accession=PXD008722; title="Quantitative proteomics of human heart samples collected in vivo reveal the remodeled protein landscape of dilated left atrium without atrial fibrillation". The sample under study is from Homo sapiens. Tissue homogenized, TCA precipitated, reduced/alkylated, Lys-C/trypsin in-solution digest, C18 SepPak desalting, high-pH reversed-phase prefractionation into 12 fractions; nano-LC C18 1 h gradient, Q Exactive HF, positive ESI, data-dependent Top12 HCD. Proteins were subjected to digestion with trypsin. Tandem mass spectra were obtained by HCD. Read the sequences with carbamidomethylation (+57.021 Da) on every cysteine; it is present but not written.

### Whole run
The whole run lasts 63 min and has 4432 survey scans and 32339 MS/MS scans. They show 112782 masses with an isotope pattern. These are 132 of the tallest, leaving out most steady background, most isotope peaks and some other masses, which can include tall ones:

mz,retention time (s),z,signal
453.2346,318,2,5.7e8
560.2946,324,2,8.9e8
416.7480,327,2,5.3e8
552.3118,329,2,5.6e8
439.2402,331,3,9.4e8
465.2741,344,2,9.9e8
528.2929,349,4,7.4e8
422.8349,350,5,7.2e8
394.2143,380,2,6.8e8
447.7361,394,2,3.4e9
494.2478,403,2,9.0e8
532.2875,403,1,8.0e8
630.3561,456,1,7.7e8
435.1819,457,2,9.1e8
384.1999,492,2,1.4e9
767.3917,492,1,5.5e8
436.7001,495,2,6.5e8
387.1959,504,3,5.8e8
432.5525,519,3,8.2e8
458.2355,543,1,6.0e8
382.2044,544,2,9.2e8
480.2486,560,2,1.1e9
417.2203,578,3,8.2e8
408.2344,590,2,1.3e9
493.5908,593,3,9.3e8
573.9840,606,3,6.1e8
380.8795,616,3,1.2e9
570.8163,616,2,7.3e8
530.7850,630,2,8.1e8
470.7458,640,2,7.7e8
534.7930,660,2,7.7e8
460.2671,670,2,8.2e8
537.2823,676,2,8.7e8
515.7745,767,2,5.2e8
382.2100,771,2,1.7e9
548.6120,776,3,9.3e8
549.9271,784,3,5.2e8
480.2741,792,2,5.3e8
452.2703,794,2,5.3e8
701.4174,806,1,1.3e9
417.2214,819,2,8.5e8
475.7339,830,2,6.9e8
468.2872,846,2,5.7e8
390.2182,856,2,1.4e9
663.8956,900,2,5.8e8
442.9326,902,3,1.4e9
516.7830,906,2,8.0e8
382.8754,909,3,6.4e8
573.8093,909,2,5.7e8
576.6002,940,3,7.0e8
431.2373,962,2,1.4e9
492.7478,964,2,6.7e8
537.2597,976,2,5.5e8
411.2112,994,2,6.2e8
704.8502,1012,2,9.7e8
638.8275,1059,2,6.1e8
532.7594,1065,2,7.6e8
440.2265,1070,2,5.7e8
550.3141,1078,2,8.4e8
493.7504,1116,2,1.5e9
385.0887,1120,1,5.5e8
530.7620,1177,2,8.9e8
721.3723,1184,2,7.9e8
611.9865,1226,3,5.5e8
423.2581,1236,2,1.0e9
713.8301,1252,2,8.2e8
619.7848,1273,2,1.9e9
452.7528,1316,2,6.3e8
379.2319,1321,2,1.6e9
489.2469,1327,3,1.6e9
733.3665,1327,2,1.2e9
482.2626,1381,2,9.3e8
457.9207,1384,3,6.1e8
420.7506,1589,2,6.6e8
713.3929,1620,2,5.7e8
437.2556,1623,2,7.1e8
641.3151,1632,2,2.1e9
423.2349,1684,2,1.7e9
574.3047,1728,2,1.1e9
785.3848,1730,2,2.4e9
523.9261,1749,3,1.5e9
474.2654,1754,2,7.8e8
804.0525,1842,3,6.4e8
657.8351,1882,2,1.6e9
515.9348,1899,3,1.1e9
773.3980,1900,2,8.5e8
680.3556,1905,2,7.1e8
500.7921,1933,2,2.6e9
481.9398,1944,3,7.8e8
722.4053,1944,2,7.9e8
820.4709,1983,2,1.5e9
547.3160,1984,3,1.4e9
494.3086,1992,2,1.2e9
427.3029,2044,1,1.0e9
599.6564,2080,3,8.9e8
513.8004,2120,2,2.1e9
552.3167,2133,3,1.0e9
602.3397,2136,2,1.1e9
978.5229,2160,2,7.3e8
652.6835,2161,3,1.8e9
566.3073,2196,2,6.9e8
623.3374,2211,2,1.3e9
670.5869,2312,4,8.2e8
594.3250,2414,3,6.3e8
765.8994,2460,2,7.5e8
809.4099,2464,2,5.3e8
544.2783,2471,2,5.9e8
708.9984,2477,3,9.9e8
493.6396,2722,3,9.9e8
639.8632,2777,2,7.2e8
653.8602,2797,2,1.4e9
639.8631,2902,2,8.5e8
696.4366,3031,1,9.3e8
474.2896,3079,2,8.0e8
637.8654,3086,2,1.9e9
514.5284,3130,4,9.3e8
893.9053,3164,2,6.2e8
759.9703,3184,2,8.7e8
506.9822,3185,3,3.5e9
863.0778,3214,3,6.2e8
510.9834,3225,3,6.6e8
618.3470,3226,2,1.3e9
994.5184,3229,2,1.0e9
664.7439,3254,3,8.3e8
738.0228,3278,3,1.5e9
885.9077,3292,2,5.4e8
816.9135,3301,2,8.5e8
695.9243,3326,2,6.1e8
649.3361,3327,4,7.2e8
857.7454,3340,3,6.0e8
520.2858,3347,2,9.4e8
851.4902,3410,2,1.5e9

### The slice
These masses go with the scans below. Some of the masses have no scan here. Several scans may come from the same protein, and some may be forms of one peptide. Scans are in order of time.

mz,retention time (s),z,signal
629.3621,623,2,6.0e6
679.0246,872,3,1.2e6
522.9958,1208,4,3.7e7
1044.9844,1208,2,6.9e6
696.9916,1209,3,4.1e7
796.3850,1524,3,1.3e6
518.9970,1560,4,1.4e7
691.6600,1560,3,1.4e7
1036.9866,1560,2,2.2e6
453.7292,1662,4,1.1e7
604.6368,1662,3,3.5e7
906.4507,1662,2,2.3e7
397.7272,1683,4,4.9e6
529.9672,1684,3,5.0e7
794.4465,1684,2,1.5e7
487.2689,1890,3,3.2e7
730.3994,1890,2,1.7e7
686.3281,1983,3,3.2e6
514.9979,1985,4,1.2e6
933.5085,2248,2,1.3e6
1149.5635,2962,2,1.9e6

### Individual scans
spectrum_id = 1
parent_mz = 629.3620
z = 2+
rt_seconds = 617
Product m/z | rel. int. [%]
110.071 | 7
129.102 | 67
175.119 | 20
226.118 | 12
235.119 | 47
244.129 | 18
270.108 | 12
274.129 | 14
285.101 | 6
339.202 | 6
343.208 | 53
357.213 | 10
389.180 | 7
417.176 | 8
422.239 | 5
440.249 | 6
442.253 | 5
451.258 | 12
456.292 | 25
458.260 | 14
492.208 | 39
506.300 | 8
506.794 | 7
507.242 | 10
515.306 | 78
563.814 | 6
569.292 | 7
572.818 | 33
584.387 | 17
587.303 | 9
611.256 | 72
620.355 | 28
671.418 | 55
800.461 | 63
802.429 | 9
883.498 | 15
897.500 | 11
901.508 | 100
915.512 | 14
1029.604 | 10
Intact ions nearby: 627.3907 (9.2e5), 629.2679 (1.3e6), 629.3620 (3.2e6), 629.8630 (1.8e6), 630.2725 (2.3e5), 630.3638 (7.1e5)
Suggested sequence: LDKTESKIPAR
Estimated probability: 0.99
Source protein: Dysferlin (DYSF, O75923)
Annotated peaks: y1+ at 175.119; y3+ at 343.208; y4+ at 456.292; y5+ at 584.387; y6+ at 671.418; y7+ at 800.461; y8+ at 901.508; y8++ at 451.258; y9+ at 1029.604; y9++ at 515.306; y10++ at 572.818; b3+ at 357.213; b4+ at 458.260; b5+ at 587.303; b7+ at 802.429; b8+ at 915.512; y8-H2O+ at 883.498; y8-H2O++ at 442.253; y9-H2O++ at 506.300; y10-H2O++ at 563.814; b3-H2O+ at 339.202; b4-H2O+ at 440.249; b5-H2O+ at 569.292; b8-H2O+ at 897.500; precursor-H2O++ at 620.355; int DK at 244.129

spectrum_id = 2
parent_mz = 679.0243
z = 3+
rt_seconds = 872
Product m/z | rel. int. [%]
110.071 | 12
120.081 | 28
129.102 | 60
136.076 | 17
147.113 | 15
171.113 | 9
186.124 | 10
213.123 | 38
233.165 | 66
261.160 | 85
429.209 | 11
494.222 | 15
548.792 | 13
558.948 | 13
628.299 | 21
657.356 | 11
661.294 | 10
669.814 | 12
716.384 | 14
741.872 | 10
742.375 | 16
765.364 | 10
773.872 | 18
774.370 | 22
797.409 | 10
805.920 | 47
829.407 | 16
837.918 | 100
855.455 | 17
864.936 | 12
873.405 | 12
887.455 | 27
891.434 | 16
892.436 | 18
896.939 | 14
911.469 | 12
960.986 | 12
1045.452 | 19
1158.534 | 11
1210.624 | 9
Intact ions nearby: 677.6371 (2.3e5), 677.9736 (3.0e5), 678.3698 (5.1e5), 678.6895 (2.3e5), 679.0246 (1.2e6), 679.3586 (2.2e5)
Suggested sequence: IFVPARNNM(+15.99)QSGVNNTKK isolated at M+1
Estimated probability: 0.55
Source protein: NADH dehydrogenase [ubiquinone] iron-sulfur protein 4, mitochondrial (NDUFS4, O43181), if the peptide is right
Annotated peaks: y1+ at 147.113; y15++ at 837.918; y15+++ at 558.948; y16++ at 887.455; y17++ at 960.986; b2+ at 261.160; y1-H2O+ at 129.102; y15-CH4SO++ at 805.920; y15-NH3++ at 829.407; y16-CH4SO++ at 855.455; b11-CH4SO+ at 1210.624; a2+ at 233.165; precursor-CH4SO+++ at 657.356; int VNNT at 429.209; immonium F at 120.081

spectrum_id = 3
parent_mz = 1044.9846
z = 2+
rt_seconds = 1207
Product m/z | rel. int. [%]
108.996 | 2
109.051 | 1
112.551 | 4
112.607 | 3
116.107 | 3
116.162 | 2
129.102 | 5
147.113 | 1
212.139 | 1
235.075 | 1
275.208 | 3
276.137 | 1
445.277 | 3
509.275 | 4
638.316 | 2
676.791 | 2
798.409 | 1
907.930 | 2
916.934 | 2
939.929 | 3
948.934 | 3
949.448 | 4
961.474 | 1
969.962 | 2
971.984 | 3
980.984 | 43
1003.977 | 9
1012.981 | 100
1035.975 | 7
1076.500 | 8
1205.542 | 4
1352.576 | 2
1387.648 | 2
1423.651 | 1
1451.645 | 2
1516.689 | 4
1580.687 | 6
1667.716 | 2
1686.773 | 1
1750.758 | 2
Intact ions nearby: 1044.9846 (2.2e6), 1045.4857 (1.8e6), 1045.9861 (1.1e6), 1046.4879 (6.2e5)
Suggested sequence: LAEQAERYDEM(+15.99)VESM(+15.99)KK
Estimated probability: 0.99
Source protein: 14-3-3 protein epsilon (YWHAE, P62258)
Annotated peaks: y1+ at 147.113; y2+ at 275.208; y4+ at 509.275; y5+ at 638.316; b7+ at 798.409; b8+ at 961.474; b9+ at 1076.500; b10+ at 1205.542; b11+ at 1352.576; b11++ at 676.791; b12+ at 1451.645; b13+ at 1580.687; b14+ at 1667.716; y1-H2O+ at 129.102; y4-CH4SO+ at 445.277; b12-CH4SO+ at 1387.648; b13-CH4SO+ at 1516.689; b15-CH4SO+ at 1750.758; a12+ at 1423.651; precursor-CH4SO++ at 1012.981; precursor-H2O++ at 1035.975

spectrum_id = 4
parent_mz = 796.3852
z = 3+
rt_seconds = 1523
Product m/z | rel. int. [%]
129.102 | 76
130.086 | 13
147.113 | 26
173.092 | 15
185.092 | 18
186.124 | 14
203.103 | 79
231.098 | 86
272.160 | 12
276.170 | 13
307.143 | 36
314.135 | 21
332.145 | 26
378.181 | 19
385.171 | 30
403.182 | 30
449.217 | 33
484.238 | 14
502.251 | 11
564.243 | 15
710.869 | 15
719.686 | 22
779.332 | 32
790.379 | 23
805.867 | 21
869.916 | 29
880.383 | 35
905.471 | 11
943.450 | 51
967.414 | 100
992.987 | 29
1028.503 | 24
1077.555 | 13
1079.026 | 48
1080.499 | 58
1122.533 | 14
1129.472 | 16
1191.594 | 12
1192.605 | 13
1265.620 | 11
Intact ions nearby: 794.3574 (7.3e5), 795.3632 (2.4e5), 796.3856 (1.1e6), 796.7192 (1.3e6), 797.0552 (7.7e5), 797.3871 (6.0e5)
Suggested sequence: TETAVFKSEEGKLSTSQDAACK
Estimated probability: 0.99
Source protein: Serine/threonine-protein phosphatase 6 regulatory subunit 3 (PPP6R3, Q5H9R7)
Annotated peaks: y1+ at 147.113; y2+ at 307.143; y3+ at 378.181; y4+ at 449.217; y5+ at 564.243; y7+ at 779.332; y8+ at 880.383; y9+ at 967.414; y10+ at 1080.499; y12+ at 1265.620; y15++ at 805.867; y16++ at 869.916; y17++ at 943.450; y18++ at 992.987; y19++ at 1028.503; y20++ at 1079.026; y20+++ at 719.686; b2+ at 231.098; b3+ at 332.145; b4+ at 403.182; b5+ at 502.251; b10+ at 1122.533; b13++ at 710.869; y1-H2O+ at 129.102; y1-NH3+ at 130.086; b3-H2O+ at 314.135; b4-H2O+ at 385.171; b5-H2O+ at 484.238; a2+ at 203.103; precursor-H2O+++ at 790.379; int TA at 173.092; int GK at 186.124; int TAV at 272.160; int FK at 276.170

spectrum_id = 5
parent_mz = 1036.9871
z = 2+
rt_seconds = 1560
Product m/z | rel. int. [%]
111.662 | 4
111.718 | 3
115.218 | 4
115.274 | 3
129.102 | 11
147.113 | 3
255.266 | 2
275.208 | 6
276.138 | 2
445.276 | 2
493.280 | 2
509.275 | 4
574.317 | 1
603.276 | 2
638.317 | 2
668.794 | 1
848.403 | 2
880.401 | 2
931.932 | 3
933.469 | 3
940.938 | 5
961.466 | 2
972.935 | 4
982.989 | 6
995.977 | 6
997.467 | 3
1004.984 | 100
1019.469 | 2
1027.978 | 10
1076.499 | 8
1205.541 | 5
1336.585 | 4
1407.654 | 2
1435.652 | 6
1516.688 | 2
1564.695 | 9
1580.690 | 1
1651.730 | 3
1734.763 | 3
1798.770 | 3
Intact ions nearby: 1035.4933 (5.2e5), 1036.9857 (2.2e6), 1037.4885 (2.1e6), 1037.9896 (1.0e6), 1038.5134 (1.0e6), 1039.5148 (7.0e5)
Relative to scan 3, the neutral mass is about 15.99 Da lighter. Recurring here: scan 3's b8+, b9+, b10+, y1+, y2+, y4+ and y5+. Moved by the same mass, divided by the ion's charge: scan 3's b11+ to 1336.585, b11++ to 668.794, b12+ to 1435.652, b13+ to 1564.695, b14+ to 1651.730.
Suggested sequence: LAEQAERYDEMVESM(+15.99)KK
Estimated probability: 0.99
Source protein: 14-3-3 protein epsilon (YWHAE, P62258)
Annotated peaks: y1+ at 147.113; y2+ at 275.208; y4+ at 509.275; y5+ at 638.317; y8+ at 997.467; y14++ at 880.401; b8+ at 961.466; b9+ at 1076.499; b10+ at 1205.541; b10++ at 603.276; b11+ at 1336.585; b11++ at 668.794; b12+ at 1435.652; b13+ at 1564.695; b14+ at 1651.730; b15+ at 1798.770; y1-H2O+ at 129.102; y4-CH4SO+ at 445.276; y5-CH4SO+ at 574.317; y8-CH4SO+ at 933.469; y14-CH4SO++ at 848.403; b15-CH4SO+ at 1734.763; a12+ at 1407.654; precursor-CH4SO++ at 1004.984; precursor-H2O++ at 1027.978

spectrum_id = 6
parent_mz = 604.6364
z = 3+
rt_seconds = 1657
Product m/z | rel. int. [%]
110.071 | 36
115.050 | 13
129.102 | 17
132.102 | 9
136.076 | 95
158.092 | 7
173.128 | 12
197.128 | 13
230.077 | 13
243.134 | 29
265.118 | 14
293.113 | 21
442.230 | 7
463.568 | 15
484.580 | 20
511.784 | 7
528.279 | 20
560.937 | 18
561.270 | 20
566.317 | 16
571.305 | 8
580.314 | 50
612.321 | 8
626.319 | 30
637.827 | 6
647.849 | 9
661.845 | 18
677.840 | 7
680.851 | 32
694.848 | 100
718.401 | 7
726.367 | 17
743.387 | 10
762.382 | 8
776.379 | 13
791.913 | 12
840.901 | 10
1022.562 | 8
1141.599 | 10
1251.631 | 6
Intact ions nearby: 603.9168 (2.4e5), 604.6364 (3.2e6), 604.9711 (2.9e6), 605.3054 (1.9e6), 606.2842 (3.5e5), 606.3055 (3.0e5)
Suggested sequence: GGDPSKEPERVVHYEI
Estimated probability: 0.99
Source protein: NADH dehydrogenase [ubiquinone] 1 beta subcomplex subunit 8, mitochondrial (NDUFB8, O95169)
Annotated peaks: y1+ at 132.102; y4+ at 561.270; y9+ at 1141.599; y9++ at 571.305; y12++ at 743.387; y13++ at 791.913; y13+++ at 528.279; b2+ at 115.050; b3+ at 230.077; b12+ at 1251.631; b12++ at 626.319; b13++ at 694.848; b14++ at 776.379; b15++ at 840.901; y2-H2O+ at 243.134; int YE-CO at 265.118; int YE at 293.113; int PSKE at 442.230; int PERVVH at 718.401; immonium H at 110.071; immonium Y at 136.076

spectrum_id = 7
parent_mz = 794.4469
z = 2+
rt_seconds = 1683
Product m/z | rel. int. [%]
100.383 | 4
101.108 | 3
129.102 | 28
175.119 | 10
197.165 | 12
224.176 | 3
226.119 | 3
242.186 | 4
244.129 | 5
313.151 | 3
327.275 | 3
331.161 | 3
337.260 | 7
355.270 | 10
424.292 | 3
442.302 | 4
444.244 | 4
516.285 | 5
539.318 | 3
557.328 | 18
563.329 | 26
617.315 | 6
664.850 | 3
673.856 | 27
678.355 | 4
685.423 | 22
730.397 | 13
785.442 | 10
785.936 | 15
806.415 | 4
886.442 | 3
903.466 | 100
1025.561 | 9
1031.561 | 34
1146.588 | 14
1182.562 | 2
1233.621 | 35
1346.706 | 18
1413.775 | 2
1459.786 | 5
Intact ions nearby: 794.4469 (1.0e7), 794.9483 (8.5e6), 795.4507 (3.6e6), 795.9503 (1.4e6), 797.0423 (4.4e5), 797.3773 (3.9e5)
Suggested sequence: KLLSDKPQDFQIR
Estimated probability: 0.99
Source protein: Dysferlin (DYSF, O75923)
Annotated peaks: y1+ at 175.119; y4+ at 563.329; y5+ at 678.355; y6+ at 806.415; y7+ at 903.466; y8+ at 1031.561; y8++ at 516.285; y9+ at 1146.588; y10+ at 1233.621; y10++ at 617.315; y11+ at 1346.706; y11++ at 673.856; y12+ at 1459.786; y12++ at 730.397; b2+ at 242.186; b3+ at 355.270; b4+ at 442.302; b5+ at 557.328; b6+ at 685.423; b9+ at 1025.561; b12+ at 1413.775; y7-NH3+ at 886.442; y11-H2O++ at 664.850; b2-H2O+ at 224.176; b3-H2O+ at 337.260; b4-H2O+ at 424.292; b5-H2O+ at 539.318; a1+ at 101.108; a3+ at 327.275; precursor-H2O++ at 785.442; precursor-NH3++ at 785.936; int PQ at 226.119; int DK at 244.129; int SDK-H2O at 313.151; int SDK at 331.161; int LSDK at 444.244

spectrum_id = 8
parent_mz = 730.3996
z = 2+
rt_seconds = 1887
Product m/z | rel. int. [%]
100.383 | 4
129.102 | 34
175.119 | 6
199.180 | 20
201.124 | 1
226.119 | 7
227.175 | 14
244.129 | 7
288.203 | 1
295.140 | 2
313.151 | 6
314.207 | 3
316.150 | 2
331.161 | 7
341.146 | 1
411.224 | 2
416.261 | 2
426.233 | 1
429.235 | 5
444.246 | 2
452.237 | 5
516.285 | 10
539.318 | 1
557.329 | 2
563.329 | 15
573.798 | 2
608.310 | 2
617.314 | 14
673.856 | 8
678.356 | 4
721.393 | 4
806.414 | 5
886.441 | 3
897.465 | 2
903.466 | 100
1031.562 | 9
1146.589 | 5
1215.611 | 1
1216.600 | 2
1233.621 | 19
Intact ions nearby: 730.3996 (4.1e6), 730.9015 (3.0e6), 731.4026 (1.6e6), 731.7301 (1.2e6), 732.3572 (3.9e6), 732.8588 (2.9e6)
Against scan 7, the neutral mass is about 128.09 Da lighter. Recurring here: that scan's y6+, y7+, y8+, y8++, y9+, y10+, y10++ and y11++. Moved by the same mass: scan 7's b3+ to 227.175 (b2+ here), b4+ to 314.207 (b3+ here), b5+ to 429.235 (b4+ here), b6+ to 557.329 (b5+ here), b9+ to 897.465 (b8+ here).
Suggested sequence: LLSDKPQDFQIR
Estimated probability: 0.99
Source protein: Dysferlin (DYSF, O75923)
Annotated peaks: y1+ at 175.119; y2+ at 288.203; y3+ at 416.261; y4+ at 563.329; y5+ at 678.356; y6+ at 806.414; y7+ at 903.466; y7++ at 452.237; y8+ at 1031.562; y8++ at 516.285; y9+ at 1146.589; y9++ at 573.798; y10+ at 1233.621; y10++ at 617.314; y11++ at 673.856; b2+ at 227.175; b3+ at 314.207; b4+ at 429.235; b5+ at 557.329; b8+ at 897.465; y7-NH3+ at 886.441; y10-H2O+ at 1215.611; y10-NH3+ at 1216.600; y10-H2O++ at 608.310; b4-H2O+ at 411.224; b5-H2O+ at 539.318; a2+ at 199.180; precursor-H2O++ at 721.393; int LS at 201.124; int PQ at 226.119; int DK at 244.129; int SDK-H2O at 313.151; int LSD at 316.150; int SDK at 331.161; int PQD at 341.146; int LSDK at 444.246

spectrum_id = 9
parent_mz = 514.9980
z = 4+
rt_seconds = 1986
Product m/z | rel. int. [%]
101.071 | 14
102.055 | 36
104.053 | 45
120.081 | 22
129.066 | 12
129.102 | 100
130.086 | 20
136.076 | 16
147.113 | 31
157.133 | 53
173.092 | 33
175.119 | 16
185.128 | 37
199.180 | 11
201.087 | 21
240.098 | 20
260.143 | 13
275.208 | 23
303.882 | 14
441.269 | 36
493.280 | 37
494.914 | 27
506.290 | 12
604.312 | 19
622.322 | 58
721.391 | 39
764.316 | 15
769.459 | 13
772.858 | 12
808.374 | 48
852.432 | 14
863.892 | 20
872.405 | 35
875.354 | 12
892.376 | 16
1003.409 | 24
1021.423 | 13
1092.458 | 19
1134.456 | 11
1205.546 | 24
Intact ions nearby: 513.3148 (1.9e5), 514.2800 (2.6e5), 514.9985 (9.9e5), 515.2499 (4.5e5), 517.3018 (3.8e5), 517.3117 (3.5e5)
Relative to scan 5, this peptide measures about 16.00 Da lighter. Shared peaks include scan 5's b10+, y1+ and y2+. Shifted by that mass, divided by the ion's charge: scan 5's y4+ to 493.280, y5+ to 622.322, y14++ to 872.405.
Suggested sequence: LAEQAERYDEMVESMKK
Estimated probability: 0.99
Source protein: 14-3-3 protein epsilon (YWHAE, P62258)
Annotated peaks: y1+ at 147.113; y2+ at 275.208; y4+ at 493.280; y5+ at 622.322; y6+ at 721.391; y7+ at 852.432; y12++ at 772.858; y13++ at 808.374; y14++ at 872.405; b2+ at 185.128; b10+ at 1205.546; y1-H2O+ at 129.102; y1-NH3+ at 130.086; y5-H2O+ at 604.312; y14-NH3++ at 863.892; a2+ at 157.133; int AE-CO at 173.092; int AE at 201.087; int MK at 260.143; immonium Q at 101.071; immonium E at 102.055; immonium M at 104.053; immonium Y at 136.076

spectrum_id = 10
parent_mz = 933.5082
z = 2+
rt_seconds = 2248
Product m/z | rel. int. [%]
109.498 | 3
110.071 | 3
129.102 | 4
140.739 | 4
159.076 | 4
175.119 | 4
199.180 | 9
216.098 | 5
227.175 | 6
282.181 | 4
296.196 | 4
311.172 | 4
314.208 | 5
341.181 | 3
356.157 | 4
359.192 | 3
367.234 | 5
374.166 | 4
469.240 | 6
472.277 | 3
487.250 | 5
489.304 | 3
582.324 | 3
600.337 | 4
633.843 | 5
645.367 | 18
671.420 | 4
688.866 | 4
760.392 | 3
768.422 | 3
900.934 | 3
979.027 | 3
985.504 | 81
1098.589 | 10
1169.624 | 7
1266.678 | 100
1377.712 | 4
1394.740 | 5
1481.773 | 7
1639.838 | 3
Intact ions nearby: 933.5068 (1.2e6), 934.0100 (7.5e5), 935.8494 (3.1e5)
Suggested sequence: LISASQPALPQDGAQTLR
Estimated probability: 0.99
Source protein: Potassium/sodium hyperpolarization-activated cyclic nucleotide-gated channel 4 (HCN4, Q9Y3Q4)
Annotated peaks: y1+ at 175.119; y6+ at 645.367; y7+ at 760.392; y9+ at 985.504; y10+ at 1098.589; y11+ at 1169.624; y12+ at 1266.678; y12++ at 633.843; y13+ at 1394.740; y14+ at 1481.773; y16+ at 1639.838; b2+ at 227.175; b3+ at 314.208; b5+ at 472.277; b6+ at 600.337; b8+ at 768.422; y13-NH3+ at 1377.712; y13-H2O++ at 688.866; b3-H2O+ at 296.196; b4-H2O+ at 367.234; b6-H2O+ at 582.324; a2+ at 199.180; int SA at 159.076; int SQ at 216.098; int PAL at 282.181; int ISAS at 359.192; int SASQ at 374.166

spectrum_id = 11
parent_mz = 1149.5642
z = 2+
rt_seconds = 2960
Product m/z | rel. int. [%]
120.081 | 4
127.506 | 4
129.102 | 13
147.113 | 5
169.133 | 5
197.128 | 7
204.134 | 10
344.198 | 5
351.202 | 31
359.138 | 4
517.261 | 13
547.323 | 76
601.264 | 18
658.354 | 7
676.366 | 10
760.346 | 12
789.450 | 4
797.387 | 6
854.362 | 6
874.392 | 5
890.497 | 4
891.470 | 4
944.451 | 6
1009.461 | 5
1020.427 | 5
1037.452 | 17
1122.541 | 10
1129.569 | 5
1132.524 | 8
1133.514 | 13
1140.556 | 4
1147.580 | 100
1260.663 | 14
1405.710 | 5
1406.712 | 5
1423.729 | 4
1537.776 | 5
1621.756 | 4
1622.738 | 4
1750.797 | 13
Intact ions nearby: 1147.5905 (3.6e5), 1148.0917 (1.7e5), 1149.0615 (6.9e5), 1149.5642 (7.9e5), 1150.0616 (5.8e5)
Suggested sequence: KSVSDQDNYIPCTLEPVFGK isolated at M+1
Estimated probability: 0.99
Source protein: Dysferlin (DYSF, O75923)
Annotated peaks: y1+ at 147.113; y2+ at 204.134; y3+ at 351.202; y5+ at 547.323; y6+ at 676.366; y7+ at 789.450; y8+ at 890.497; y10+ at 1147.580; y11+ at 1260.663; y12+ at 1423.729; y13+ at 1537.776; b5+ at 517.261; b7+ at 760.346; b8+ at 874.392; b9+ at 1037.452; b14+ at 1621.756; b15+ at 1750.797; y1-H2O+ at 129.102; y6-H2O+ at 658.354; y10-H2O+ at 1129.569; y12-H2O+ at 1405.710; y12-NH3+ at 1406.712; b9-NH3+ at 1020.427; b10-H2O+ at 1132.524; b10-NH3+ at 1133.514; a9+ at 1009.461; int PV-CO at 169.133; int PV at 197.128; int PVF at 344.198; int PCT at 359.138; int PCTLE at 601.264; immonium F at 120.081

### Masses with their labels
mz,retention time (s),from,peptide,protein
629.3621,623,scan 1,LDKTESKIPAR,DYSF
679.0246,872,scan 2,IFVPARNNM(+15.99)QSGVNNTKK isolated at M+1 (uncertain),"NDUFS4, if the peptide is right"
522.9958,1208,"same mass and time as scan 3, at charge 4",LAEQAERYDEM(+15.99)VESM(+15.99)KK,YWHAE
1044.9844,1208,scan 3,LAEQAERYDEM(+15.99)VESM(+15.99)KK,YWHAE
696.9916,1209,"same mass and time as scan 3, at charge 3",LAEQAERYDEM(+15.99)VESM(+15.99)KK,YWHAE
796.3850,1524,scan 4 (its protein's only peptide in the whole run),TETAVFKSEEGKLSTSQDAACK,PPP6R3 (rests on one peptide)
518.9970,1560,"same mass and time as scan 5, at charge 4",LAEQAERYDEMVESM(+15.99)KK,YWHAE
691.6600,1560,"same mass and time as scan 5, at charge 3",LAEQAERYDEMVESM(+15.99)KK,YWHAE
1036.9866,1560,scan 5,LAEQAERYDEMVESM(+15.99)KK,YWHAE
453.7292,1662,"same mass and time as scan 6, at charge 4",GGDPSKEPERVVHYEI,NDUFB8
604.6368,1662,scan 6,GGDPSKEPERVVHYEI,NDUFB8
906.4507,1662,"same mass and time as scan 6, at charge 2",GGDPSKEPERVVHYEI,NDUFB8
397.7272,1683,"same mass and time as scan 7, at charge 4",KLLSDKPQDFQIR,DYSF
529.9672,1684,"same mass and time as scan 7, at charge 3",KLLSDKPQDFQIR,DYSF
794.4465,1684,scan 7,KLLSDKPQDFQIR,DYSF
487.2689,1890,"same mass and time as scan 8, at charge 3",LLSDKPQDFQIR,DYSF
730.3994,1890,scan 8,LLSDKPQDFQIR,DYSF
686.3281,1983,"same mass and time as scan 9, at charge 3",LAEQAERYDEMVESMKK,YWHAE
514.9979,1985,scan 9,LAEQAERYDEMVESMKK,YWHAE
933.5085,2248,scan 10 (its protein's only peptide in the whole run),LISASQPALPQDGAQTLR,HCN4 (rests on one peptide)
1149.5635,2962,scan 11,KSVSDQDNYIPCTLEPVFGK isolated at M+1,DYSF

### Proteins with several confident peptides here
- Scans 1, 7, 8 and 11: 4 peptides of Dysferlin (DYSF, O75923). These scans cover residues 211-223, 1610-1629 and 1895-1905 of its 2080 residues.